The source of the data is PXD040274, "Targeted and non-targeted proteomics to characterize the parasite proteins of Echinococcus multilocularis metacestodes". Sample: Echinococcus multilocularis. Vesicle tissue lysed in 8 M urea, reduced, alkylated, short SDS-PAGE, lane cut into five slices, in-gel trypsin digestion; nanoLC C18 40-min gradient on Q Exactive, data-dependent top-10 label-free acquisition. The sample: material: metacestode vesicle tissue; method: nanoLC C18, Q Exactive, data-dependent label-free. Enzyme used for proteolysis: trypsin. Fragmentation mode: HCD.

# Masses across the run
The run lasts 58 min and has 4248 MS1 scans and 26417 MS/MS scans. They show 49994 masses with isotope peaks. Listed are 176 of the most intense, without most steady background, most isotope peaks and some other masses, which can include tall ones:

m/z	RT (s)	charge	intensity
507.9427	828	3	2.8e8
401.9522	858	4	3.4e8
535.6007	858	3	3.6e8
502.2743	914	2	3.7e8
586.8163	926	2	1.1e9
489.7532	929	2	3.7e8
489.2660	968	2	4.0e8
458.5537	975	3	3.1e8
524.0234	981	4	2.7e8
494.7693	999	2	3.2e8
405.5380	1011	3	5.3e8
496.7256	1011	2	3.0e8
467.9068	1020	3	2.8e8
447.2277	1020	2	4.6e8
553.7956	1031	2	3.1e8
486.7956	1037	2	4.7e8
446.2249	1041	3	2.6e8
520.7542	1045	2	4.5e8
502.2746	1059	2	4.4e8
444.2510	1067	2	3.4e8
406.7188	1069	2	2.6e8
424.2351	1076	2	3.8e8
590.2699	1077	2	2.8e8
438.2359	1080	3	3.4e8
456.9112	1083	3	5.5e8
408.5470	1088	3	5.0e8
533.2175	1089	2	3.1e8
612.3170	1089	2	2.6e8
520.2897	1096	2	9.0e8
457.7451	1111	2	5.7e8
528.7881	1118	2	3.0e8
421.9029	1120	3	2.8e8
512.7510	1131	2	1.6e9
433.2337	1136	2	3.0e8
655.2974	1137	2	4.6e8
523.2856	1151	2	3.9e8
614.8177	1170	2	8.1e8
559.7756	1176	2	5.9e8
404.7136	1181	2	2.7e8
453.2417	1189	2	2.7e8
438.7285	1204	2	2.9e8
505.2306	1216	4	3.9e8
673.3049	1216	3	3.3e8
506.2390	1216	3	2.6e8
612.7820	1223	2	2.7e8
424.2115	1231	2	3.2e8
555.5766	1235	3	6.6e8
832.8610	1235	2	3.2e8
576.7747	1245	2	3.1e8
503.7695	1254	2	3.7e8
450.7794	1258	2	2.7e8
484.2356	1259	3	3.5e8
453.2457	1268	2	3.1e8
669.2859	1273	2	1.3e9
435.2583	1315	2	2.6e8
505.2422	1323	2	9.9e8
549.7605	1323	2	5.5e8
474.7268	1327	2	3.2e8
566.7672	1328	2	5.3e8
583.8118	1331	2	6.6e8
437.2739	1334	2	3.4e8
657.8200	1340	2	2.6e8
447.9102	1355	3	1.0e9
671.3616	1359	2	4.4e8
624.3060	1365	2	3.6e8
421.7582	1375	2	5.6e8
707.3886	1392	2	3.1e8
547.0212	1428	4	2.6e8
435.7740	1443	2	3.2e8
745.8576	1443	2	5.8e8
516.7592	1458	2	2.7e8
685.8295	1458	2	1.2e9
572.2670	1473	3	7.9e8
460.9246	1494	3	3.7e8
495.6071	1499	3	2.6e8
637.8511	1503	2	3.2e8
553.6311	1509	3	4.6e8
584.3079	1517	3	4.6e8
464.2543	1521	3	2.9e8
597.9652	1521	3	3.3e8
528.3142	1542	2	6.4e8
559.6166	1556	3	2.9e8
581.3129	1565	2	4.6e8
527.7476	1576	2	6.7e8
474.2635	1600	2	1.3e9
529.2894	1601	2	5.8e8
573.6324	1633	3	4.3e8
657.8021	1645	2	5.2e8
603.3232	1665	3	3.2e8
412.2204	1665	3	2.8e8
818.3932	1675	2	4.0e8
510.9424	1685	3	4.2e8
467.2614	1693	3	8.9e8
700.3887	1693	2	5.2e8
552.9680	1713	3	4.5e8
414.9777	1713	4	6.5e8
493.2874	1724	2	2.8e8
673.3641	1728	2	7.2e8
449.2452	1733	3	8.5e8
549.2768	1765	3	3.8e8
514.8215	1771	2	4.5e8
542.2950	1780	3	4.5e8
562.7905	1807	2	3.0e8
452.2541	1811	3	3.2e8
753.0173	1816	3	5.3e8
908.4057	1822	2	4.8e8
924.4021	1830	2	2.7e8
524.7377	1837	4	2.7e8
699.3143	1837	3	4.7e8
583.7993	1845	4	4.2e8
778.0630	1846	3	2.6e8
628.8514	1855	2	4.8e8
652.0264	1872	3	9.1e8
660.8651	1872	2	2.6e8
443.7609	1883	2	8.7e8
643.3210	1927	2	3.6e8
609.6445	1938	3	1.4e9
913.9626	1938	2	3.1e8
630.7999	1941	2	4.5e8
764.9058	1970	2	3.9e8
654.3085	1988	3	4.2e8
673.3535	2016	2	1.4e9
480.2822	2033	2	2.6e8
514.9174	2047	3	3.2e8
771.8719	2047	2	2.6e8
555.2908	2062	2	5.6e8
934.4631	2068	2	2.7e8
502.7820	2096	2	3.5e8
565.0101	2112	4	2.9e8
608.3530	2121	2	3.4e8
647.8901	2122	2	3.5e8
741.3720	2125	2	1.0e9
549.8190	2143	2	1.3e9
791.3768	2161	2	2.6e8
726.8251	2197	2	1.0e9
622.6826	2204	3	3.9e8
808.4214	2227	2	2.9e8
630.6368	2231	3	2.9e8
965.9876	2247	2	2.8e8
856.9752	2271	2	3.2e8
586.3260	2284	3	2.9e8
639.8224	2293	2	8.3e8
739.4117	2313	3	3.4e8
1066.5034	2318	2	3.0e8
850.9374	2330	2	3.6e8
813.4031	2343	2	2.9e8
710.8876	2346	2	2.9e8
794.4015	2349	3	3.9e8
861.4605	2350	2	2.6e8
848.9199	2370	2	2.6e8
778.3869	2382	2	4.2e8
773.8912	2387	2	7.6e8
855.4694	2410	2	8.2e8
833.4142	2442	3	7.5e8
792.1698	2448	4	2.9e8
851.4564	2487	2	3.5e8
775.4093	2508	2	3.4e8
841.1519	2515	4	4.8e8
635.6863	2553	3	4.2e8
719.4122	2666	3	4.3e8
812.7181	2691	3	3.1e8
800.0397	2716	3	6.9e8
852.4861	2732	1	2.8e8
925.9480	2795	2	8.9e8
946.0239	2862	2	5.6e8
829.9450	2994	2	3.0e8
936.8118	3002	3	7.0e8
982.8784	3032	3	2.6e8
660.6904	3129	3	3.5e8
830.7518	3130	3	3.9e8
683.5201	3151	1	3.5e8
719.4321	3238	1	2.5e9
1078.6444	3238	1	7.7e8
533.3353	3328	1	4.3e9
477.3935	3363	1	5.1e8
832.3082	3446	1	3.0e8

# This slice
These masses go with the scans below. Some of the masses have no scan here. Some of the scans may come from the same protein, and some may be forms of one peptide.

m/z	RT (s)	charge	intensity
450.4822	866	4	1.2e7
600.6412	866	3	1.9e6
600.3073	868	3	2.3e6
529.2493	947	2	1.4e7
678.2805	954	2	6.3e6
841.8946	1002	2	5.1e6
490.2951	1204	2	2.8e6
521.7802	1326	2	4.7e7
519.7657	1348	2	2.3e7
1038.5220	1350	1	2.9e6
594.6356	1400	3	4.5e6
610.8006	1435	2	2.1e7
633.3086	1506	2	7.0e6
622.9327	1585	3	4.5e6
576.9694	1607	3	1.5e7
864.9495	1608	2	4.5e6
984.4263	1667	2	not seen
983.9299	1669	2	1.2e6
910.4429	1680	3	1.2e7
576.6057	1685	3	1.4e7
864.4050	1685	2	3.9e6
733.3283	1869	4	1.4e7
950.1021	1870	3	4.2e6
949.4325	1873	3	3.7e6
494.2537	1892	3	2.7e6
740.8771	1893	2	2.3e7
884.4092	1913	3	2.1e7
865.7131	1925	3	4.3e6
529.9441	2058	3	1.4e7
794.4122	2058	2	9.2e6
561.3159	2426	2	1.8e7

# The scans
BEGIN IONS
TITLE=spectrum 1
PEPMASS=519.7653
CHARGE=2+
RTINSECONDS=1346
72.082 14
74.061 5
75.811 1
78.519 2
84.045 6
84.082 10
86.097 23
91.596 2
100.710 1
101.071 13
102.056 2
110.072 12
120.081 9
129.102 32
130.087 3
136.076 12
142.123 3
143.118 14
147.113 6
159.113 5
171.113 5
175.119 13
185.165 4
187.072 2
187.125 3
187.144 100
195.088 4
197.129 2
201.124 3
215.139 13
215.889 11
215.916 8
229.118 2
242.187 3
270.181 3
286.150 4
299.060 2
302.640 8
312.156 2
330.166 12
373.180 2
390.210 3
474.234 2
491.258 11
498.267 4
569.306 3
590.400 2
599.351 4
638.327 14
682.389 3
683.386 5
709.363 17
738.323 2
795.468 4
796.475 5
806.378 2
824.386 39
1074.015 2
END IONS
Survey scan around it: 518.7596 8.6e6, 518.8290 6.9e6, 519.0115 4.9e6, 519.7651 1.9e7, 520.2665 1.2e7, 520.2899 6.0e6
Peptide: TLDAFTSQR, near certain, 99%
Source protein: Expressed conserved protein (EmuJ_000858600, A0A068YFK9)
Interpreted peaks: y1 = 175.119 | y3 = 390.210 | y4 = 491.258 | y5 = 638.327 | y6 = 709.363 | y7 = 824.386 | b2 = 215.139 | b3 = 330.166 | y2-NH3 = 286.150 | y3-NH3 = 373.180 | y4-NH3 = 474.234 | y7-H2O = 806.378 | b2-H2O = 197.129 | b3-H2O = 312.156 | a1 = 74.061 | a2 = 187.144 | int. DA = 187.072 | int. LD-CO = 201.124 | int. LD = 229.118 | Q-NH3 immonium = 84.045 | L/I immonium = 86.097 | Q immonium = 101.071 | F immonium = 120.081

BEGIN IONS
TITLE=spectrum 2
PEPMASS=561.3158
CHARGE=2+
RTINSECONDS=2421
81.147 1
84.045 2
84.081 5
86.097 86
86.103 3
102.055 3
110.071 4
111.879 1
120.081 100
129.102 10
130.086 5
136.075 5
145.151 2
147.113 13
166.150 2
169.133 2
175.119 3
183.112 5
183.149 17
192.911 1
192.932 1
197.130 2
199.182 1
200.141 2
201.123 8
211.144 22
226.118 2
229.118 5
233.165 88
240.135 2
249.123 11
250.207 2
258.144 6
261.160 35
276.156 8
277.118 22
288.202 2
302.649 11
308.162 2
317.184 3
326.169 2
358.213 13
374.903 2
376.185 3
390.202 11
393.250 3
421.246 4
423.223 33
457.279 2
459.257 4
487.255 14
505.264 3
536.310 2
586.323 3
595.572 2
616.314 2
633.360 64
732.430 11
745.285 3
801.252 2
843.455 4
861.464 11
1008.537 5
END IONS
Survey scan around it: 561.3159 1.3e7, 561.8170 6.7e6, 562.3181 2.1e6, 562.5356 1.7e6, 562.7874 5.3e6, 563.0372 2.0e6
Peptide: FLPEVFELK, likely, 75%; or FLPEVFLEK, long shot, 15%
Source protein: Rhodopsin orphan GPCR (EmuJ_000884900, A0A068Y8V4), if the peptide is right
Interpreted peaks (first sequence): y1 = 147.113 | y4 = 536.310 | y7 = 861.464 | b2 = 261.160 | b3 = 358.213 | b4 = 487.255 | b5 = 586.323 | y1-H2O = 129.102 | y1-NH3 = 130.086 | y7-H2O = 843.455 | a2 = 233.165 | a4 = 459.257 | int. LP-CO = 183.149 | int. EV-CO = 201.123 | int. LP = 211.144 | int. EV = 229.118 | int. FE-CO = 249.123 | int. FE = 277.118 | int. PEV-H2O = 308.162 | int. PEV = 326.169 | int. EVF = 376.185 | int. FEL = 390.202 | E-H2O immonium = 84.045 | K-NH3 immonium = 84.081 | L/I immonium = 86.097 | E immonium = 102.055 | F immonium = 120.081

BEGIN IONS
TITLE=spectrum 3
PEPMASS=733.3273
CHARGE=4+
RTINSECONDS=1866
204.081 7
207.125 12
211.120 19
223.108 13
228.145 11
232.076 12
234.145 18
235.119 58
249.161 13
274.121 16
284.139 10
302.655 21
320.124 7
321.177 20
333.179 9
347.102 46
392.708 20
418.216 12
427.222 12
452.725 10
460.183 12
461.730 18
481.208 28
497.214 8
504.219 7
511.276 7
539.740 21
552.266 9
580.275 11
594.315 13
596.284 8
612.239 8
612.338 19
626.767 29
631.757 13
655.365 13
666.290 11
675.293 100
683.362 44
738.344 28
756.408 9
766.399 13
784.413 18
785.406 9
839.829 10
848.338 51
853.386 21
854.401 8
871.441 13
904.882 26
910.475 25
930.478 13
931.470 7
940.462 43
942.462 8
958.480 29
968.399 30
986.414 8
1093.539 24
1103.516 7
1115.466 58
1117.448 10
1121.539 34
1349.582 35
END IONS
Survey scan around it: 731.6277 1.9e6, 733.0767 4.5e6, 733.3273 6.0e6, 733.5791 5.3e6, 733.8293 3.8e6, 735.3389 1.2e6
Peptide: ARPWTATSSYIC[Carbamidomethyl]ADPHFDDGTVC[Carbamidomethyl]SSK picked at isotope +1, near certain, 99%
Source protein: Expressed conserved protein (EmuJ_000858600, A0A068YFK9)
Interpreted peaks: y2 = 234.145 | y3 = 321.177 | y4 = 481.208 | y5 = 580.275 | y7 = 738.344 | y9 = 968.399 | y10 = 1115.466 | y11++ = 626.767 | y12 = 1349.582 | y12++ = 675.293 | y15++ = 848.338 | y16++ = 904.882 | y17++ = 986.414 | b2 = 228.145 | b4 = 511.276 | b6 = 683.362 | b7 = 784.413 | b7++ = 392.708 | b8 = 871.441 | b9 = 958.480 | b10 = 1121.539 | y12-H2O++ = 666.290 | y15-NH3++ = 839.829 | b2-NH3 = 211.120 | b5-H2O = 594.315 | b6-H2O++ = 333.179 | b7-H2O = 766.399 | b8-H2O++ = 427.222 | b9-H2O = 940.462 | b10-H2O++ = 552.266 | a6 = 655.365 | a9 = 930.478 | a10 = 1093.539 | int. C[Carbamidomethyl]A-CO = 204.081 | int. PH-CO = 207.125 | int. C[Carbamidomethyl]A = 232.076 | int. PH = 235.119 | int. IC[Carbamidomethyl] = 274.121 | int. PW = 284.139 | int. C[Carbamidomethyl]AD = 347.102 | int. IC[Carbamidomethyl]AD = 460.183 | int. DPHF = 497.214 | int. PHFDD = 612.239

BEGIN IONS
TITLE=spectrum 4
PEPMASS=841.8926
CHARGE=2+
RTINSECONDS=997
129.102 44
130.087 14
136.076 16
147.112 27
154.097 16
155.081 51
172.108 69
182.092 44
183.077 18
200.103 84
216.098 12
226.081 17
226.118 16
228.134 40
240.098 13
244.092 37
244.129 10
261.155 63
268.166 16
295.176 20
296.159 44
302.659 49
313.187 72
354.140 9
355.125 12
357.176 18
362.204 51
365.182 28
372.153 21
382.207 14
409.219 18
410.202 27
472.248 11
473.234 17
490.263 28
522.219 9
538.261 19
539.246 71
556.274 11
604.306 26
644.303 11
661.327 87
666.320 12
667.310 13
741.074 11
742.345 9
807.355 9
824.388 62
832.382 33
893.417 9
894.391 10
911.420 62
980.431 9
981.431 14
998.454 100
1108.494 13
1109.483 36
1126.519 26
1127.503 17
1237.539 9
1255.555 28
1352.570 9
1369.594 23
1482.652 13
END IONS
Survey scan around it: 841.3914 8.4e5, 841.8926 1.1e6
Peptide: QALNEQSSYGNQTNK picked at isotope +1, near certain, 99%
Source protein: Dynein light chain (EmuJ_000683300, A0A068YAT4)
Interpreted peaks: y1 = 147.112 | y2 = 261.155 | y3 = 362.204 | y4 = 490.263 | y5 = 604.306 | y6 = 661.327 | y7 = 824.388 | y8 = 911.420 | y9 = 998.454 | y10 = 1126.519 | y11 = 1255.555 | y12 = 1369.594 | b2 = 200.103 | b3 = 313.187 | b5 = 556.274 | y1-H2O = 129.102 | y1-NH3 = 130.087 | y2-NH3 = 244.129 | y4-H2O = 472.248 | y4-NH3 = 473.234 | y6-NH3 = 644.303 | y7-NH3 = 807.355 | y8-H2O = 893.417 | y8-NH3 = 894.391 | y9-NH3 = 981.431 | y10-H2O = 1108.494 | y10-NH3 = 1109.483 | y11-H2O = 1237.539 | y12-NH3 = 1352.570 | b2-H2O = 182.092 | b2-NH3 = 183.077 | b3-H2O = 295.176 | b3-NH3 = 296.159 | b4-H2O = 409.219 | b4-NH3 = 410.202 | b5-H2O = 538.261 | b5-NH3 = 539.246 | b6-H2O = 666.320 | b6-NH3 = 667.310 | a2 = 172.108 | precursor-H2O++ = 832.382 | int. QS = 216.098 | int. NE-H2O = 226.081 | int. LN = 228.134 | int. NE = 244.092 | int. NEQ-H2O = 354.140 | int. LNE = 357.176 | int. NEQ = 372.153 | Y immonium = 136.076

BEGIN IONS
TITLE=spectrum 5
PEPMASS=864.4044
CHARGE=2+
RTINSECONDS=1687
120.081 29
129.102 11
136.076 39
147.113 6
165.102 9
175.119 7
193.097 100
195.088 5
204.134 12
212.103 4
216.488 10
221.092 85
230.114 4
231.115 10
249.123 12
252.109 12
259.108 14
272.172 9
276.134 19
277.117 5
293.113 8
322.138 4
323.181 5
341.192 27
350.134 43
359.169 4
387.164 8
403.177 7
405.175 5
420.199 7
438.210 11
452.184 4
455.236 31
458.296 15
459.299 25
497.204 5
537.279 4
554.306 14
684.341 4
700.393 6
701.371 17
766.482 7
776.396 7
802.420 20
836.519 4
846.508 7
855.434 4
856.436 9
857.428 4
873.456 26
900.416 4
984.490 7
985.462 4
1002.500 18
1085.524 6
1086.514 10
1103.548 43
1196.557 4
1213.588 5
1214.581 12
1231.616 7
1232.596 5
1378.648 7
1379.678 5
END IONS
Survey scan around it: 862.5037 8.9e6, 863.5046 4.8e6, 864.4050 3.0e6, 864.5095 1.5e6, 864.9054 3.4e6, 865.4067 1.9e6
Peptide: GYEFQTEATFVNHGK, near certain, 99%
Source protein: Expressed conserved protein (EmuJ_000858600, A0A068YFK9)
Interpreted peaks: y1 = 147.113 | y2 = 204.134 | y3 = 341.192 | y4 = 455.236 | y5 = 554.306 | y6 = 701.371 | y7 = 802.420 | y8 = 873.456 | y9 = 1002.500 | y10 = 1103.548 | y11 = 1231.616 | b2 = 221.092 | b3 = 350.134 | b4 = 497.204 | y1-H2O = 129.102 | y3-H2O = 323.181 | y4-NH3 = 438.210 | y5-NH3 = 537.279 | y6-NH3 = 684.341 | y8-NH3 = 856.436 | y9-H2O = 984.490 | y10-NH3 = 1086.514 | y11-H2O = 1213.588 | y11-NH3 = 1214.581 | a2 = 193.097 | a3 = 322.138 | int. HG = 195.088 | int. QT-H2O = 212.103 | int. QT = 230.114 | int. TF-H2O = 231.115 | int. TF = 249.123 | int. NH = 252.109 | int. EF-H2O = 259.108 | int. FQ = 276.134 | int. EF = 277.117 | int. YE = 293.113 | int. EFQ-H2O = 387.164 | int. EFQ = 405.175 | F immonium = 120.081 | Y immonium = 136.076

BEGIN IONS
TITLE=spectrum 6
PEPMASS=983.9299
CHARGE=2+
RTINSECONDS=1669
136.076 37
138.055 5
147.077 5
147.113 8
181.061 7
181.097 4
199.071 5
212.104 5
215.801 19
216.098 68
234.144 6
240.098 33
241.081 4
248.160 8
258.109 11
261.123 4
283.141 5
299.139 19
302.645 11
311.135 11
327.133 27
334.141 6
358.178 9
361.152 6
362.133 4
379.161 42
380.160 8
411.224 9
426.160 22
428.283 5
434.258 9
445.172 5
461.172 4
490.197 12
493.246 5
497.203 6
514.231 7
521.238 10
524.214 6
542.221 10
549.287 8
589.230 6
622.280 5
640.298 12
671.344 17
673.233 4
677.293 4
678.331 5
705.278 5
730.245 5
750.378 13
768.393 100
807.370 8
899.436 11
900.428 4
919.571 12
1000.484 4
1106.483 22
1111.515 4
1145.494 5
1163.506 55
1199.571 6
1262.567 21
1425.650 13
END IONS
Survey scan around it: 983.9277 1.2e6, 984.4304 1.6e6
Peptide: SQYYYVGPSDEEDSISK, near certain, 99%
Source protein: Expressed conserved protein (EmuJ_000858600, A0A068YFK9)
Interpreted peaks: y1 = 147.113 | y2 = 234.144 | y4 = 434.258 | y5 = 549.287 | y6 = 678.331 | y7 = 807.370 | y10 = 1106.483 | y11 = 1163.506 | y12 = 1262.567 | y13 = 1425.650 | b2 = 216.098 | b3 = 379.161 | b4 = 542.221 | b5 = 705.278 | y11-H2O = 1145.494 | b2-NH3 = 199.071 | b3-H2O = 361.152 | b3-NH3 = 362.133 | b4-H2O = 524.214 | a4 = 514.231 | a5 = 677.293 | int. YY-CO = 299.139 | int. YY = 327.133 | int. YYY = 490.197 | int. PSDEED = 673.233 | Y immonium = 136.076
Probably mixed in: EQADYC[Carbamidomethyl]AQTMPPYYTK, charge 2, m/z 983.42; its peaks: y2 = 248.160 | b2 = 258.109 | y3 = 411.224 | y5 = 671.344 | y6 = 768.393 | y7 = 899.436 | y8 = 1000.484 | y10 = 1199.571

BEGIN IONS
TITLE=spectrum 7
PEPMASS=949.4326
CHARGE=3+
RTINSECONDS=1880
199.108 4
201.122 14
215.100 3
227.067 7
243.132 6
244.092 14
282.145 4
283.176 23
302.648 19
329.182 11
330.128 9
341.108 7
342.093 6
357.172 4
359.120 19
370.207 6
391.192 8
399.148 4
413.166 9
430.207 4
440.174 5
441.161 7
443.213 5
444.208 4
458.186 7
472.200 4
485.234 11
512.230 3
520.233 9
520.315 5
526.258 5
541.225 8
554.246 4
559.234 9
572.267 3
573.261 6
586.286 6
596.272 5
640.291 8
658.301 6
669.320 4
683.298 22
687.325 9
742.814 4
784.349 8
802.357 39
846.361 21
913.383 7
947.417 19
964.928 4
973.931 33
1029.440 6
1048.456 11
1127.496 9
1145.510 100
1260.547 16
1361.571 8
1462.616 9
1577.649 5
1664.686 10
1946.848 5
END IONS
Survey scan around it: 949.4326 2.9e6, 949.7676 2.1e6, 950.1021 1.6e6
Peptide: SIQDDVLEPGKSDTTDPTTYYESER, near certain, 99%
Source protein: Expressed conserved protein (EmuJ_000858600, A0A068YFK9)
Interpreted peaks: y3 = 391.192 | y4 = 520.233 | y5 = 683.298 | y6 = 846.361 | y7 = 947.417 | y8 = 1048.456 | y9 = 1145.510 | y9++ = 573.261 | y10 = 1260.547 | y11 = 1361.571 | y12 = 1462.616 | y13 = 1577.649 | y14 = 1664.686 | y17 = 1946.848 | y17++ = 973.931 | b2 = 201.122 | b3 = 329.182 | b4 = 444.208 | b5 = 559.234 | b6 = 658.301 | y9-H2O = 1127.496 | y17-H2O++ = 964.928 | y18-H2O++ = 1029.440 | b5-H2O = 541.225 | b6-H2O = 640.291 | int. PT = 199.108 | int. DV = 215.100 | int. LE = 243.132 | int. QD = 244.092 | int. PGK = 283.176 | int. DDV = 330.128 | int. QDD = 359.120 | int. PGKS = 370.207 | int. DDVL = 443.213 | int. QDDV = 458.186 | int. IQDD = 472.200 | int. PGKSD = 485.234

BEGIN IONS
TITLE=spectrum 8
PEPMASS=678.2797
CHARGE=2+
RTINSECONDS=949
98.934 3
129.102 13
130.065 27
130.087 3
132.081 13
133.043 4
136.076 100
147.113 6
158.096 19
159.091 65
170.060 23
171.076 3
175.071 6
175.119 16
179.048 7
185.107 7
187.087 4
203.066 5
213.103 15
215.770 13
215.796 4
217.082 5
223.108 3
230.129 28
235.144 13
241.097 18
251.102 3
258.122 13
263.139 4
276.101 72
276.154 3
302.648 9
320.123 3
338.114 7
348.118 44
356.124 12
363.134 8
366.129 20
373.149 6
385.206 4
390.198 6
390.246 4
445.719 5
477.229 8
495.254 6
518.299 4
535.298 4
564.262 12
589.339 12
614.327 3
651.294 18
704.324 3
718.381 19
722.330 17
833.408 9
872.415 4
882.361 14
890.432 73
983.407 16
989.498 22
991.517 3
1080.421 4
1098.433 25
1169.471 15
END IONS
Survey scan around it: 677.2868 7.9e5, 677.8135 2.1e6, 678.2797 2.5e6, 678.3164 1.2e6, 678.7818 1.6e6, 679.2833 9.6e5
Peptide: WADTC[Carbamidomethyl]ASSSNEK, near certain, 99%
Source protein: Expressed conserved protein (EmuJ_000858600, A0A068YFK9)
Interpreted peaks: y1 = 147.113 | y2 = 276.154 | y3 = 390.198 | y4 = 477.229 | y5 = 564.262 | y6 = 651.294 | y7 = 722.330 | y8 = 882.361 | y9 = 983.407 | y10 = 1098.433 | y11 = 1169.471 | b2 = 258.122 | b3 = 373.149 | y1-H2O = 129.102 | y1-NH3 = 130.087 | y7-H2O = 704.324 | a2 = 230.129 | C(cam) immonium = 133.043 | W immonium = 159.091

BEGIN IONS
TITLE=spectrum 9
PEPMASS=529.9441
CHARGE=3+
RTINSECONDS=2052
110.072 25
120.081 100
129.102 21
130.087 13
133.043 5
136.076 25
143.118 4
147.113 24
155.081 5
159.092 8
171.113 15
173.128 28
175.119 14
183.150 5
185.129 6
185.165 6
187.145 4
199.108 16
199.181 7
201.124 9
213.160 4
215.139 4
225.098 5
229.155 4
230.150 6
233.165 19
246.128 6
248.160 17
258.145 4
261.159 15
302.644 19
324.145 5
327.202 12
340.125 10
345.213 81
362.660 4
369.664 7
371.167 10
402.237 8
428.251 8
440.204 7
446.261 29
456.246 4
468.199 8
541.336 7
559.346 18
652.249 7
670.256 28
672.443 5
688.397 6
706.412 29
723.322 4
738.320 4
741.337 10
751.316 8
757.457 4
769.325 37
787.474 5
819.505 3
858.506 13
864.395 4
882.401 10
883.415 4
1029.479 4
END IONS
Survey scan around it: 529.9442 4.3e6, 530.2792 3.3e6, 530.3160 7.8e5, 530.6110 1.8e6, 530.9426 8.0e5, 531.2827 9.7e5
Peptide: GSWHSDVLFLTPTK, near certain, 99%
Source protein: Expressed conserved protein (EmuJ_000858600, A0A068YFK9)
Interpreted peaks: y1 = 147.113 | y2 = 248.160 | y3 = 345.213 | y4 = 446.261 | y5 = 559.346 | y6 = 706.412 | y7 = 819.505 | b4 = 468.199 | b6 = 670.256 | b7 = 769.325 | b8 = 882.401 | b9 = 1029.479 | y1-H2O = 129.102 | y1-NH3 = 130.087 | y2-H2O = 230.150 | y3-H2O = 327.202 | y4-H2O = 428.251 | y5-H2O = 541.336 | y6-H2O = 688.397 | b6-H2O = 652.249 | b7-H2O = 751.316 | b8-H2O = 864.395 | a4 = 440.204 | int. TP-CO = 171.113 | int. VL-CO = 185.165 | int. LT-CO = 187.145 | int. TP = 199.108 | int. VL = 213.160 | int. LT = 215.139 | int. HS = 225.098 | int. LF-CO = 233.165 | int. LF = 261.159 | int. WH = 324.145 | int. HSD = 340.125 | H immonium = 110.072 | F immonium = 120.081 | W immonium = 159.092

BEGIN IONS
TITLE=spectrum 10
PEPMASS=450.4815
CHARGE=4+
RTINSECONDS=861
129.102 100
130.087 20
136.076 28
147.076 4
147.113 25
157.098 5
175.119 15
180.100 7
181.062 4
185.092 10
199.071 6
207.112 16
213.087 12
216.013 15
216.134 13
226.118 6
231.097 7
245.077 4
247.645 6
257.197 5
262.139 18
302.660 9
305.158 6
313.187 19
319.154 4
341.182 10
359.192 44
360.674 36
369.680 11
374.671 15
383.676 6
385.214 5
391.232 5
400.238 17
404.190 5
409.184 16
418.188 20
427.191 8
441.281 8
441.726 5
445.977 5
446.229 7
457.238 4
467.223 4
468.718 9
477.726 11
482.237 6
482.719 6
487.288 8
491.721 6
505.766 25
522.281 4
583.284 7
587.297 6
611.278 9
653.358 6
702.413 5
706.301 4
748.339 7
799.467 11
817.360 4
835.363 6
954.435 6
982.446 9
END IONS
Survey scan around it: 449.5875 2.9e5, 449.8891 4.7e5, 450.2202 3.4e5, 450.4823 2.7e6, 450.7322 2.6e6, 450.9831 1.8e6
Peptide: EDVREHSFPSKKPDK, near certain, 99%
Source protein: Expressed conserved protein (EmuJ_000858600, A0A068YFK9)
Interpreted peaks: y1 = 147.113 | y2 = 262.139 | y3 = 359.192 | y3++ = 180.100 | y4 = 487.288 | y6 = 702.413 | y7 = 799.467 | y7++ = 400.238 | b2 = 245.077 | b6++ = 383.676 | b7++ = 427.191 | y1-H2O = 129.102 | y1-NH3 = 130.087 | y3-H2O = 341.182 | y7-H2O++ = 391.232 | b4-H2O = 482.237 | b5-H2O = 611.278 | b6-H2O = 748.339 | b6-H2O++ = 374.671 | b7-H2O = 835.363 | b7-H2O++ = 418.188 | b8-H2O = 982.446 | b8-H2O++ = 491.721 | precursor-H2O++++ = 445.977 | precursor-NH3++++ = 446.229 | int. PSK = 313.187 | int. PSKK = 441.281 | int. VREH = 522.281 | int. PSKKPD = 653.358

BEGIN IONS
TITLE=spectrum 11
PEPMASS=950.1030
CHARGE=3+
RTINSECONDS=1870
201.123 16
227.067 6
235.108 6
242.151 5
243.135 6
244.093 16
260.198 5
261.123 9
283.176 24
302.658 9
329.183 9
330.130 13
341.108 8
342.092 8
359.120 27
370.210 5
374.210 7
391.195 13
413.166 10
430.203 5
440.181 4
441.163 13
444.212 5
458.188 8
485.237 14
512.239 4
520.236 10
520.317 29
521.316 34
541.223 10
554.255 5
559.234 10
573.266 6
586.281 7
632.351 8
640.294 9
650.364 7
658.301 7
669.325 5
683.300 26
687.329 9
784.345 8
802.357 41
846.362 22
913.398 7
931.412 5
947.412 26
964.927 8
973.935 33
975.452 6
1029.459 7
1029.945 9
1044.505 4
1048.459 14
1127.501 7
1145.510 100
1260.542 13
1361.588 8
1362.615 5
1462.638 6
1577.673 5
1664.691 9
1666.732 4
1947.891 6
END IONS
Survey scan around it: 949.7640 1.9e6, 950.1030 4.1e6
Peptide: SIQDDVLEPGKSDTTDPTTYYESER picked at isotope +2, near certain, 99%
Source protein: Expressed conserved protein (EmuJ_000858600, A0A068YFK9)
Interpreted peaks: y3 = 391.195 | y4 = 520.236 | y5 = 683.300 | y6 = 846.362 | y7 = 947.412 | y8 = 1048.459 | y9 = 1145.510 | y9++ = 573.266 | y10 = 1260.542 | y11 = 1361.588 | y12 = 1462.638 | y13 = 1577.673 | y14 = 1664.691 | y17++ = 973.935 | b2 = 201.123 | b3 = 329.183 | b4 = 444.212 | b5 = 559.234 | b6 = 658.301 | y9-H2O = 1127.501 | y17-H2O++ = 964.927 | y18-H2O++ = 1029.459 | y18-NH3++ = 1029.945 | b5-H2O = 541.223 | b6-H2O = 640.294 | int. IQ = 242.151 | int. LE = 243.135 | int. QD = 244.093 | int. PGK = 283.176 | int. DDV = 330.130 | int. QDD = 359.120 | int. PGKS = 370.210 | int. QDDV = 458.188 | int. PGKSD = 485.237 | int. PGKSDT = 586.281

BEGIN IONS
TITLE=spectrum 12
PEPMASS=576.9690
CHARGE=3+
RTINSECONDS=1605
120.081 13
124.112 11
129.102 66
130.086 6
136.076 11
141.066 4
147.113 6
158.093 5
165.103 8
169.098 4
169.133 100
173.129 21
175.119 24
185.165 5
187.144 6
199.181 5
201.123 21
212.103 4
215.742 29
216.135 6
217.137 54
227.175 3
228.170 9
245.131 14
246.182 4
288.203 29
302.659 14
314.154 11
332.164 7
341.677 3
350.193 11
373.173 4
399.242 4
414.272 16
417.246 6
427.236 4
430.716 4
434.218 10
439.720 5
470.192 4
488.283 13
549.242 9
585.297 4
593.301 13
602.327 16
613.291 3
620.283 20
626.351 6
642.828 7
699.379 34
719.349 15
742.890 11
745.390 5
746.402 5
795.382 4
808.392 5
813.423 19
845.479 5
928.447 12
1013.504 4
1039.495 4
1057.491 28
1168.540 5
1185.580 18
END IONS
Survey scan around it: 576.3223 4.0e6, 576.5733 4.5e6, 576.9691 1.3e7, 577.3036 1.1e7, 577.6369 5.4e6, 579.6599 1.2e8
Peptide: LMSLVKEDNPNAEIR, near certain, 99%
Source protein: Expressed conserved protein (EmuJ_000858600, A0A068YFK9)
Interpreted peaks: y1 = 175.119 | y2 = 288.203 | y3 = 417.246 | y4 = 488.283 | y5 = 602.327 | y6 = 699.379 | y6++ = 350.193 | y7 = 813.423 | y8 = 928.447 | y9 = 1057.491 | y10 = 1185.580 | y10++ = 593.301 | y11++ = 642.828 | y13++ = 742.890 | b2 = 245.131 | b3 = 332.164 | y1-NH3 = 158.093 | y5-NH3 = 585.297 | y6-NH3++ = 341.677 | b3-H2O = 314.154 | b4-H2O = 427.236 | b9-NH3 = 1013.504 | a2 = 217.137 | int. SL-CO = 173.129 | int. SL = 201.123 | int. NP = 212.103 | int. VK = 228.170 | int. KED = 373.173
Probably mixed in: ADKEHLTTIVADMQR, charge 3, m/z 576.63; its peaks: y3 = 434.218 | y4 = 549.242 | y5 = 620.283 | y6 = 719.349

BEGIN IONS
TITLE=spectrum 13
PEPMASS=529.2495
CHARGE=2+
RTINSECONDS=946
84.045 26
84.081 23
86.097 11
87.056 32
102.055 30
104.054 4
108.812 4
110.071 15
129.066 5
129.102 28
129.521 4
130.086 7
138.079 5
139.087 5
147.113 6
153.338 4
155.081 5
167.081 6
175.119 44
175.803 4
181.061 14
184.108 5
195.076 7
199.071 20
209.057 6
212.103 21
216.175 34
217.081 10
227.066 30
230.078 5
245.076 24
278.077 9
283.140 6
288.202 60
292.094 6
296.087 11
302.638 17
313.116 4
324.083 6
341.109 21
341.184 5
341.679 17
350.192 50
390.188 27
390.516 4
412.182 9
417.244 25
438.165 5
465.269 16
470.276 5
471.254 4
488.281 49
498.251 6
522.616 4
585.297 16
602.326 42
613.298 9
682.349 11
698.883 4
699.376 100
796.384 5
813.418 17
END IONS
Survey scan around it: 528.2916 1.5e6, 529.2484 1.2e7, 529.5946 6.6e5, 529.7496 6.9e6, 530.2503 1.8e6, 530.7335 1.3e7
Relative to scan 12, the neutral mass is about 671.40 Da lighter. The peaks in common include scan 12's y1, y2, y3, y4, y5, y6, y6++ and y7.
Peptide: EDNPNAEIR, near certain, 99%
Source protein: Expressed conserved protein (EmuJ_000858600, A0A068YFK9)
Interpreted peaks: y1 = 175.119 | y2 = 288.202 | y3 = 417.244 | y4 = 488.281 | y5 = 602.326 | y6 = 699.376 | y6++ = 350.192 | y7 = 813.418 | b2 = 245.076 | y4-H2O = 470.276 | y4-NH3 = 471.254 | y5-NH3 = 585.297 | y6-NH3 = 682.349 | y6-H2O++ = 341.184 | y6-NH3++ = 341.679 | b2-H2O = 227.066 | b3-H2O = 341.109 | b4-H2O = 438.165 | a1 = 102.055 | a2 = 217.081 | int. NP-CO = 184.108 | int. NP = 212.103 | int. DN = 230.078 | int. PNA = 283.140 | int. PNAE = 412.182 | E-H2O immonium = 84.045 | L/I immonium = 86.097 | N immonium = 87.056

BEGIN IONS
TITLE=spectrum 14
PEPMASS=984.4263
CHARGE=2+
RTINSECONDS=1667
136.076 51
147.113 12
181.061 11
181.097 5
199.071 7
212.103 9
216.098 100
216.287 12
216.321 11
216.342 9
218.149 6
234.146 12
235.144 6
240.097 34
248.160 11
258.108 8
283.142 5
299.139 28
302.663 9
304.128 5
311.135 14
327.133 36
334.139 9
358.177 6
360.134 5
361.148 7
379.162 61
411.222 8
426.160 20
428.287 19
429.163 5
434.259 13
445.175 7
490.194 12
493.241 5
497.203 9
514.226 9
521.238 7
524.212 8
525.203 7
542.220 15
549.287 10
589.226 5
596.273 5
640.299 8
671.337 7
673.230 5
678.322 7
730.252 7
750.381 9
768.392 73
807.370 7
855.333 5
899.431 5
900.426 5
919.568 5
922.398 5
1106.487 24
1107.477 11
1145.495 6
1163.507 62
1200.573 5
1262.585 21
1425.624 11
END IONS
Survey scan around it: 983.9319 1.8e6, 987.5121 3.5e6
Peptide: SQYYYVGPSDEEDSISK picked at isotope +1, very likely, 90%
Source protein: Expressed conserved protein (EmuJ_000858600, A0A068YFK9)
Interpreted peaks: y1 = 147.113 | y2 = 234.146 | y4 = 434.259 | y5 = 549.287 | y6 = 678.322 | y7 = 807.370 | y8 = 922.398 | y10 = 1106.487 | y11 = 1163.507 | y12 = 1262.585 | y13 = 1425.624 | b2 = 216.098 | b3 = 379.162 | b4 = 542.220 | y11-H2O = 1145.495 | b2-NH3 = 199.071 | b3-H2O = 361.148 | b4-H2O = 524.212 | b4-NH3 = 525.203 | a4 = 514.226 | int. YY-CO = 299.139 | int. YY = 327.133 | int. PSDE = 429.163 | int. YYY = 490.194 | int. PSDEED = 673.230 | Y immonium = 136.076

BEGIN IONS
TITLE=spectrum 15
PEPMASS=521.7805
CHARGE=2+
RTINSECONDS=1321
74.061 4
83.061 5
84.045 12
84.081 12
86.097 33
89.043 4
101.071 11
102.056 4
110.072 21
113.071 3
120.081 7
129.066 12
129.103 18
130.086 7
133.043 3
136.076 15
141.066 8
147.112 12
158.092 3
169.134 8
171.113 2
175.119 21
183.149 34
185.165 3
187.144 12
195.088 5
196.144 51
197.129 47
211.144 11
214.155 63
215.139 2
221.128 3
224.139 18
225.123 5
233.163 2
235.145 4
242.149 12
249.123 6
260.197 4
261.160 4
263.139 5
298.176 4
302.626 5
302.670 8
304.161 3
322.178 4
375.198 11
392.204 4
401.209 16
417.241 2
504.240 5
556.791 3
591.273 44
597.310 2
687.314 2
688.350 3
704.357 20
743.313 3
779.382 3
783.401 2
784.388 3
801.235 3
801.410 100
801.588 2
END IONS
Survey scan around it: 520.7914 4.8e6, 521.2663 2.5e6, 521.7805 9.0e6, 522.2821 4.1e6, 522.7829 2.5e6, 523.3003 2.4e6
Peptide: QLPLSEAER, near certain, 99%
Source protein: Expressed conserved protein (EmuJ_000858600, A0A068YFK9)
Interpreted peaks: y1 = 175.119 | y2 = 304.161 | y3 = 375.198 | y4 = 504.240 | y5 = 591.273 | y6 = 704.357 | y7 = 801.410 | y7++ = 401.209 | b2 = 242.149 | y1-NH3 = 158.092 | y7-H2O = 783.401 | y7-NH3 = 784.388 | y7-H2O++ = 392.204 | b2-H2O = 224.139 | b2-NH3 = 225.123 | b3-NH3 = 322.178 | a1 = 101.071 | a2 = 214.155 | int. LP-CO = 183.149 | int. LP = 211.144 | int. PLS = 298.176 | E-H2O immonium = 84.045 | L/I immonium = 86.097 | E immonium = 102.056

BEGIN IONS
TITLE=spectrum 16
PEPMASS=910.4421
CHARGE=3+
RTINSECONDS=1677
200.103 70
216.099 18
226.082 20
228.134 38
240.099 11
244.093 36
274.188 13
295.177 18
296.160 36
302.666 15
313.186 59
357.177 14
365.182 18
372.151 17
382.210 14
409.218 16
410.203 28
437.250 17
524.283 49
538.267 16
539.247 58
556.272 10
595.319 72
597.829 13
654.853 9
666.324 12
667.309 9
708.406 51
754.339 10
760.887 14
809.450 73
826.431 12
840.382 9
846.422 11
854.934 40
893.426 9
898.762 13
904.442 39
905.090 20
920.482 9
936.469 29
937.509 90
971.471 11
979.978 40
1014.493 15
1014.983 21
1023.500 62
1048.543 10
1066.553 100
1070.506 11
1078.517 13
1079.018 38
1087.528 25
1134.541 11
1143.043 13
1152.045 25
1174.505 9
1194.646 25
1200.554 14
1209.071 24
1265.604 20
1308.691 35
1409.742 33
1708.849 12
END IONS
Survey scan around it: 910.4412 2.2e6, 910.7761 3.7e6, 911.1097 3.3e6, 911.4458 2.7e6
Peptide: QALNEQSSYGNQTNKEQTLASYVR, near certain, 99%
Source protein: Dynein light chain (EmuJ_000683300, A0A068YAT4)
Interpreted peaks: y2 = 274.188 | y3 = 437.250 | y4 = 524.283 | y5 = 595.319 | y6 = 708.406 | y7 = 809.450 | y8 = 937.509 | y9 = 1066.553 | y10 = 1194.646 | y10++ = 597.829 | y11 = 1308.691 | y11++ = 654.853 | y12 = 1409.742 | y14++ = 826.431 | y15 = 1708.849 | y15++ = 854.934 | y16++ = 936.469 | y17++ = 979.978 | y18++ = 1023.500 | y19++ = 1087.528 | y20++ = 1152.045 | y21++ = 1209.071 | y22++ = 1265.604 | b2 = 200.103 | b3 = 313.186 | b5 = 556.272 | y8-NH3 = 920.482 | y9-H2O = 1048.543 | y13-NH3++ = 760.887 | y15-NH3++ = 846.422 | y17-NH3++ = 971.471 | y18-H2O++ = 1014.493 | y18-NH3++ = 1014.983 | y19-H2O++ = 1078.517 | y19-NH3++ = 1079.018 | y20-H2O++ = 1143.043 | y21-NH3++ = 1200.554 | b3-H2O = 295.177 | b3-NH3 = 296.160 | b4-H2O = 409.218 | b4-NH3 = 410.203 | b5-H2O = 538.267 | b5-NH3 = 539.247 | b6-H2O = 666.324 | b6-NH3 = 667.309 | b7-NH3 = 754.339 | b8-H2O = 840.382 | b11-H2O = 1174.505 | precursor-H2O+++ = 904.442 | int. QS = 216.099 | int. NE-H2O = 226.082 | int. LN = 228.134 | int. NE = 244.093 | int. LNE = 357.177 | int. NEQ = 372.151

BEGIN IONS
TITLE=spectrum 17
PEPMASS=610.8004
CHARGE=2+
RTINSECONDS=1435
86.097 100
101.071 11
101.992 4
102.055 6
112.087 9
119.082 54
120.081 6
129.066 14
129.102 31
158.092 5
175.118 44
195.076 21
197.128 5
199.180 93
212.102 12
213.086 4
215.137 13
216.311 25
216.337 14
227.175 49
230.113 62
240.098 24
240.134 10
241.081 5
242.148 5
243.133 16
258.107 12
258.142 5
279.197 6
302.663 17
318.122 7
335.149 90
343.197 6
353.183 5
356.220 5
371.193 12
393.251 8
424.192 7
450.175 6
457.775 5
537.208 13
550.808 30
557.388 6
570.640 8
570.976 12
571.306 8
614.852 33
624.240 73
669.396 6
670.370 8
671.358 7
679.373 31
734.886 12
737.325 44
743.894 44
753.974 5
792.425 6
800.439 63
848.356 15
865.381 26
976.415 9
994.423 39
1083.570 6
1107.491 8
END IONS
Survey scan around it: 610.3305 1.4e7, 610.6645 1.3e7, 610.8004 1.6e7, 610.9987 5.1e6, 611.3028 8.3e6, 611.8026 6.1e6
Peptide: LLEQLSSDC[Carbamidomethyl]R, near certain, 99%
Source protein: Expressed conserved protein (EmuJ_000858600, A0A068YFK9)
Interpreted peaks: y1 = 175.118 | y2 = 335.149 | y3 = 450.175 | y4 = 537.208 | y5 = 624.240 | y6 = 737.325 | y7 = 865.381 | y8 = 994.423 | b2 = 227.175 | b3 = 356.220 | y1-NH3 = 158.092 | y2-NH3 = 318.122 | y7-NH3 = 848.356 | y7-H2O++ = 424.192 | y8-H2O = 976.415 | a2 = 199.180 | int. LE-CO = 215.137 | int. EQ-CO = 230.113 | int. EQ-H2O = 240.098 | int. QL = 242.148 | int. LE = 243.133 | int. EQ = 258.107 | int. LEQ-H2O = 353.183 | int. LEQ = 371.193 | L/I immonium = 86.097 | Q immonium = 101.071 | E immonium = 102.055 | R-NH3 immonium = 112.087

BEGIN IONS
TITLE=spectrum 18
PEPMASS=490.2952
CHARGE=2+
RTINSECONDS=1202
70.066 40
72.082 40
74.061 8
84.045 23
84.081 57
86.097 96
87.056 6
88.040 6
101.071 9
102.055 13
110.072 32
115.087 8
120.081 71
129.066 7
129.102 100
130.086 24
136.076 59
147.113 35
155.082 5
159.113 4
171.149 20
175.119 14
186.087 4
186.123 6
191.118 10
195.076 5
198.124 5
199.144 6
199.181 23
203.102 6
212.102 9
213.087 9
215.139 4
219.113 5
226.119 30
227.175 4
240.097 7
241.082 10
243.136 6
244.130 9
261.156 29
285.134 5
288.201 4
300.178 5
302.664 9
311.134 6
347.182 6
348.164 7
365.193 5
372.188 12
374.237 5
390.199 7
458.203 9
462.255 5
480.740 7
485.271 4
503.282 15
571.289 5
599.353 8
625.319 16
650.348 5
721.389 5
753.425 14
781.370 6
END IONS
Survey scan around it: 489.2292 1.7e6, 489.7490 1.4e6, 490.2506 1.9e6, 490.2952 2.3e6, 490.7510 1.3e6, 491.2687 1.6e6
Peptide: ILKYDSIK, near certain, 99%
Source protein: Expressed conserved protein (EmuJ_000858600, A0A068YFK9)
Interpreted peaks: y1 = 147.113 | y4 = 462.255 | y5 = 625.319 | b2 = 227.175 | y1-H2O = 129.102 | y1-NH3 = 130.086 | a2 = 199.181 | K-NH3 immonium = 84.081 | L/I immonium = 86.097 | D immonium = 88.040 | Y immonium = 136.076

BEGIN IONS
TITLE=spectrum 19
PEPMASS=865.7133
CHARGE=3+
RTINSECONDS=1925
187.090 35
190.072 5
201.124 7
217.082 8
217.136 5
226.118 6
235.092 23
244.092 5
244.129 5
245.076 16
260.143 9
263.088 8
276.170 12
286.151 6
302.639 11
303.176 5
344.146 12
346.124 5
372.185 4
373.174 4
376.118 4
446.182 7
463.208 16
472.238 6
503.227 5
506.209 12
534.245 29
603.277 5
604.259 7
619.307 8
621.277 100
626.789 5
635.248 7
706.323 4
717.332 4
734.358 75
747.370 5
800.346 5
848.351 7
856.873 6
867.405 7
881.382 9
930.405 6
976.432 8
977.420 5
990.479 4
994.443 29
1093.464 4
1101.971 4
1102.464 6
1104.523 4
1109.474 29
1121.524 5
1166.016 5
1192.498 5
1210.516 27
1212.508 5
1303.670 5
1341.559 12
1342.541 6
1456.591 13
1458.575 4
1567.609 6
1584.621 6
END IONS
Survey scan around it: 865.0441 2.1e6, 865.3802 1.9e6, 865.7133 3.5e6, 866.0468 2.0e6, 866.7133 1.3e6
Peptide: MMKDEVFKQDMTDEMLSAC[Carbamidomethyl]QR picked at isotope +2, near certain, 99%
Source protein: Dynein light chain (EmuJ_000683300, A0A068YAT4)
Interpreted peaks: y2 = 303.176 | y3 = 463.208 | y4 = 534.245 | y5 = 621.277 | y6 = 734.358 | y8 = 994.443 | y9 = 1109.474 | y10 = 1210.516 | y11 = 1341.559 | y12 = 1456.591 | y13 = 1584.621 | y14++ = 856.873 | y18++ = 1101.971 | y19++ = 1166.016 | b2 = 263.088 | b4 = 506.209 | b5 = 635.248 | b7 = 881.382 | b10++ = 626.789 | b13++ = 800.346 | y2-NH3 = 286.151 | y3-NH3 = 446.182 | y5-NH3 = 604.259 | y6-NH3 = 717.332 | y8-H2O = 976.432 | y8-NH3 = 977.420 | y10-H2O = 1192.498 | y13-NH3 = 1567.609 | y14-NH3++ = 848.351 | y18-NH3++ = 1093.464 | b2-H2O = 245.076 | b3-H2O = 373.174 | b3-H2O++ = 187.090 | a2 = 235.092 | int. LS = 201.124 | int. TD = 217.082 | int. QD = 244.092 | int. KD = 244.129 | int. MK = 260.143 | int. FK = 276.170 | int. DEV = 344.146 | int. TDE = 346.124 | int. KQD = 372.185 | int. DEM = 376.118 | int. KDEV = 472.238 | int. KQDM = 503.227 | y18++ isotope = 1102.464

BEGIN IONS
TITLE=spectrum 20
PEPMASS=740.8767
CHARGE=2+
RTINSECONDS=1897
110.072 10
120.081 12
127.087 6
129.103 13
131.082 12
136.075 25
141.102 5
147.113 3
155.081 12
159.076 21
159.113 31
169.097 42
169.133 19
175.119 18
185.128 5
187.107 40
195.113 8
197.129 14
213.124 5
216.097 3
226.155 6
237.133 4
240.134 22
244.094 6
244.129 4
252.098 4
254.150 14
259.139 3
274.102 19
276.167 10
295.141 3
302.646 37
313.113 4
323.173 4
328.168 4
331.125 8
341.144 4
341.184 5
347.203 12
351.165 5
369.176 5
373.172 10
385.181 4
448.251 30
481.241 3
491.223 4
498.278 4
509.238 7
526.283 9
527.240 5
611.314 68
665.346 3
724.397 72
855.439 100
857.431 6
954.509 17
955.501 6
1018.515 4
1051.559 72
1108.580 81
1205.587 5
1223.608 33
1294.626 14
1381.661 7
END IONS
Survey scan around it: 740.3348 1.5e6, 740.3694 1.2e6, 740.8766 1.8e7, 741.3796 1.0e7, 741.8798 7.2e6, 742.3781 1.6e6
Peptide: VSADGPVMLYTATR, near certain, 99%
Source protein: Expressed conserved protein (EmuJ_000858600, A0A068YFK9)
Interpreted peaks: y1 = 175.119 | y2 = 276.167 | y3 = 347.203 | y4 = 448.251 | y5 = 611.314 | y6 = 724.397 | y7 = 855.439 | y8 = 954.509 | y9 = 1051.559 | y9++ = 526.283 | y10 = 1108.580 | y11 = 1223.608 | b2 = 187.107 | b4 = 373.172 | b6 = 527.240 | b12 = 1205.587 | y2-NH3 = 259.139 | b2-H2O = 169.097 | b3-H2O = 240.134 | b6-H2O = 509.238 | a2 = 159.113 | int. GP-CO = 127.087 | int. SA-CO = 131.082 | int. GP = 155.081 | int. SA = 159.076 | int. PV-CO = 169.133 | int. PV = 197.129 | int. ADG = 244.094 | int. GPV = 254.150 | int. SAD = 274.102 | int. PVM = 328.168 | int. SADG = 331.125 | int. ADGP = 341.144 | int. DGPV = 369.176 | Y immonium = 136.075

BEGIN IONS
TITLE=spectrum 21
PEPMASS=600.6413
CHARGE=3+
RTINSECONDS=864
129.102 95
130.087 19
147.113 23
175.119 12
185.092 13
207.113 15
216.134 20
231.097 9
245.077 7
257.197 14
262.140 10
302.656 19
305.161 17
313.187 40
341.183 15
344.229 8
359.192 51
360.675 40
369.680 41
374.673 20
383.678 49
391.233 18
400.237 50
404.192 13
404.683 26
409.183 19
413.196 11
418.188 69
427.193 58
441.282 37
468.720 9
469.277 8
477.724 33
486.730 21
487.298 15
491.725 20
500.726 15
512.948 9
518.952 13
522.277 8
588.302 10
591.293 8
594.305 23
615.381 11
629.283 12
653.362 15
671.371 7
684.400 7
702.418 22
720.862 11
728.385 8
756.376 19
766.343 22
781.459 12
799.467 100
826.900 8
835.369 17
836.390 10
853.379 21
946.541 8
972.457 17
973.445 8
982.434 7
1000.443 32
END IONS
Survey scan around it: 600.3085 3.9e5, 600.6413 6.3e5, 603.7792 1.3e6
Peptide: EDVREHSFPSKKPDK picked at isotope +1, near certain, 99%
Source protein: Expressed conserved protein (EmuJ_000858600, A0A068YFK9)
Interpreted peaks: y1 = 147.113 | y2 = 262.140 | y3 = 359.192 | y5 = 615.381 | y6 = 702.418 | y7 = 799.467 | y7++ = 400.237 | y8 = 946.541 | y12++ = 728.385 | y13+++ = 518.952 | b2 = 245.077 | b5 = 629.283 | b6 = 766.343 | b6++ = 383.678 | b7 = 853.379 | b7++ = 427.193 | b8 = 1000.443 | b8++ = 500.726 | b12++ = 720.862 | b14++ = 826.900 | y1-H2O = 129.102 | y1-NH3 = 130.087 | y3-H2O = 341.183 | y4-H2O = 469.277 | y6-H2O = 684.400 | y7-H2O = 781.459 | y7-H2O++ = 391.233 | b6-H2O++ = 374.673 | b7-H2O = 835.369 | b7-H2O++ = 418.188 | b8-H2O = 982.434 | b8-H2O++ = 491.725 | a8 = 972.457 | precursor-H2O+++ = 594.305 | int. PS = 185.092 | int. SK = 216.134 | int. KK = 257.197 | int. PSK = 313.187 | int. SKK = 344.229 | int. PSKK = 441.282 | int. VREH = 522.277 | int. PSKKPD = 653.362

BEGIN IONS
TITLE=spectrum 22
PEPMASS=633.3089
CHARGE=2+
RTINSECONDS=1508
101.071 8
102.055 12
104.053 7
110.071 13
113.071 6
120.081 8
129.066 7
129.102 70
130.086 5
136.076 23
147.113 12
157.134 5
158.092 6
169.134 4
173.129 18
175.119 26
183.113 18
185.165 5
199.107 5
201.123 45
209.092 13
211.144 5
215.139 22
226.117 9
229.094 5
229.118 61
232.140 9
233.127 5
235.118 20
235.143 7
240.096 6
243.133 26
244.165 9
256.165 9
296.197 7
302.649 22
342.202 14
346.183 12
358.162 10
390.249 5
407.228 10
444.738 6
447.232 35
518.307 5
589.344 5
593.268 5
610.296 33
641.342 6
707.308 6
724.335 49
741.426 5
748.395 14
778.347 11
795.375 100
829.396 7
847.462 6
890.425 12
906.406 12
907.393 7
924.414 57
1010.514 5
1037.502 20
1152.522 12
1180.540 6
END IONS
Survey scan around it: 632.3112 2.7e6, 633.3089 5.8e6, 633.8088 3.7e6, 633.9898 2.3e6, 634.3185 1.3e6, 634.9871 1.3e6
Peptide: LDLEANYTNGR, near certain, 99%
Source protein: Expressed conserved protein (EmuJ_000858600, A0A068YFK9)
Interpreted peaks: y1 = 175.119 | y2 = 232.140 | y3 = 346.183 | y4 = 447.232 | y5 = 610.296 | y6 = 724.335 | y7 = 795.375 | y8 = 924.414 | y9 = 1037.502 | y10 = 1152.522 | b2 = 229.118 | b3 = 342.202 | y1-NH3 = 158.092 | y5-NH3 = 593.268 | y6-NH3 = 707.308 | y7-NH3 = 778.347 | y8-H2O = 906.406 | y8-NH3 = 907.393 | a2 = 201.123 | int. LE-CO = 215.139 | int. LE = 243.133 | int. DLE = 358.162 | E immonium = 102.055 | Y immonium = 136.076

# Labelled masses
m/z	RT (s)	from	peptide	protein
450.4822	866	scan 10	EDVREHSFPSKKPDK	Expressed conserved protein (A0A068YFK9)
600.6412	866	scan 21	EDVREHSFPSKKPDK picked at isotope +1	Expressed conserved protein (A0A068YFK9)
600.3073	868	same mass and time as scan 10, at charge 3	EDVREHSFPSKKPDK	Expressed conserved protein (A0A068YFK9)
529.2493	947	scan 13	EDNPNAEIR	Expressed conserved protein (A0A068YFK9)
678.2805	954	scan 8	WADTC[Carbamidomethyl]ASSSNEK	Expressed conserved protein (A0A068YFK9)
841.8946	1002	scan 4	QALNEQSSYGNQTNK picked at isotope +1	Dynein light chain (A0A068YAT4)
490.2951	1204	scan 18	ILKYDSIK	Expressed conserved protein (A0A068YFK9)
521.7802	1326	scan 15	QLPLSEAER	Expressed conserved protein (A0A068YFK9)
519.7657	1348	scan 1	TLDAFTSQR	Expressed conserved protein (A0A068YFK9)
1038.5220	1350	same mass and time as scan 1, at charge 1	TLDAFTSQR	Expressed conserved protein (A0A068YFK9)
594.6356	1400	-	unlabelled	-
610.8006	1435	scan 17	LLEQLSSDC[Carbamidomethyl]R	Expressed conserved protein (A0A068YFK9)
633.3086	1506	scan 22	LDLEANYTNGR	Expressed conserved protein (A0A068YFK9)
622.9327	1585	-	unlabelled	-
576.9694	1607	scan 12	LMSLVKEDNPNAEIR	Expressed conserved protein (A0A068YFK9)
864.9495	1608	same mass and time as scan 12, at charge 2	LMSLVKEDNPNAEIR	Expressed conserved protein (A0A068YFK9)
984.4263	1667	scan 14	SQYYYVGPSDEEDSISK picked at isotope +1	Expressed conserved protein (A0A068YFK9)
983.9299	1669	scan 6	SQYYYVGPSDEEDSISK	Expressed conserved protein (A0A068YFK9)
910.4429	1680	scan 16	QALNEQSSYGNQTNKEQTLASYVR	Dynein light chain (A0A068YAT4)
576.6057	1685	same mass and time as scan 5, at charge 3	GYEFQTEATFVNHGK	Expressed conserved protein (A0A068YFK9)
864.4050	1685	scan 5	GYEFQTEATFVNHGK	Expressed conserved protein (A0A068YFK9)
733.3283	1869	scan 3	ARPWTATSSYIC[Carbamidomethyl]ADPHFDDGTVC[Carbamidomethyl]SSK picked at isotope +1	Expressed conserved protein (A0A068YFK9)
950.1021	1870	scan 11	SIQDDVLEPGKSDTTDPTTYYESER picked at isotope +2	Expressed conserved protein (A0A068YFK9)
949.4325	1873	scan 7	SIQDDVLEPGKSDTTDPTTYYESER	Expressed conserved protein (A0A068YFK9)
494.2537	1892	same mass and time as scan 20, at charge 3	VSADGPVMLYTATR	Expressed conserved protein (A0A068YFK9)
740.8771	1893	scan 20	VSADGPVMLYTATR	Expressed conserved protein (A0A068YFK9)
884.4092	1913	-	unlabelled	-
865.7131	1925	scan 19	MMKDEVFKQDMTDEMLSAC[Carbamidomethyl]QR picked at isotope +2	Dynein light chain (A0A068YAT4)
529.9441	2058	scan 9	GSWHSDVLFLTPTK	Expressed conserved protein (A0A068YFK9)
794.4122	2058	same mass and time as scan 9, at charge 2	GSWHSDVLFLTPTK	Expressed conserved protein (A0A068YFK9)
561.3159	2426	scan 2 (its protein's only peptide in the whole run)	FLPEVFELK (uncertain)	Rhodopsin orphan GPCR (A0A068Y8V4), if the peptide is right (rests on one peptide)

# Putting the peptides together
- Scans 1, 3, 5, 6, 7, 8, 9, 10, 11, 12, 13, 14, 15, 17, 18, 20, 21 and 22: 15 peptides of Expressed conserved protein (EmuJ_000858600, A0A068YFK9). These scans cover residues 27-41, 51-65, 94-111, 139-190, 209-243, 276-292, 369-377, 380-393, 399-412 and 455-465 of its 465 residues.
- Scans 4, 16 and 19: 3 peptides of Dynein light chain (EmuJ_000683300, A0A068YAT4). These scans cover residues 6-26 and 30-53 of its 102 residues.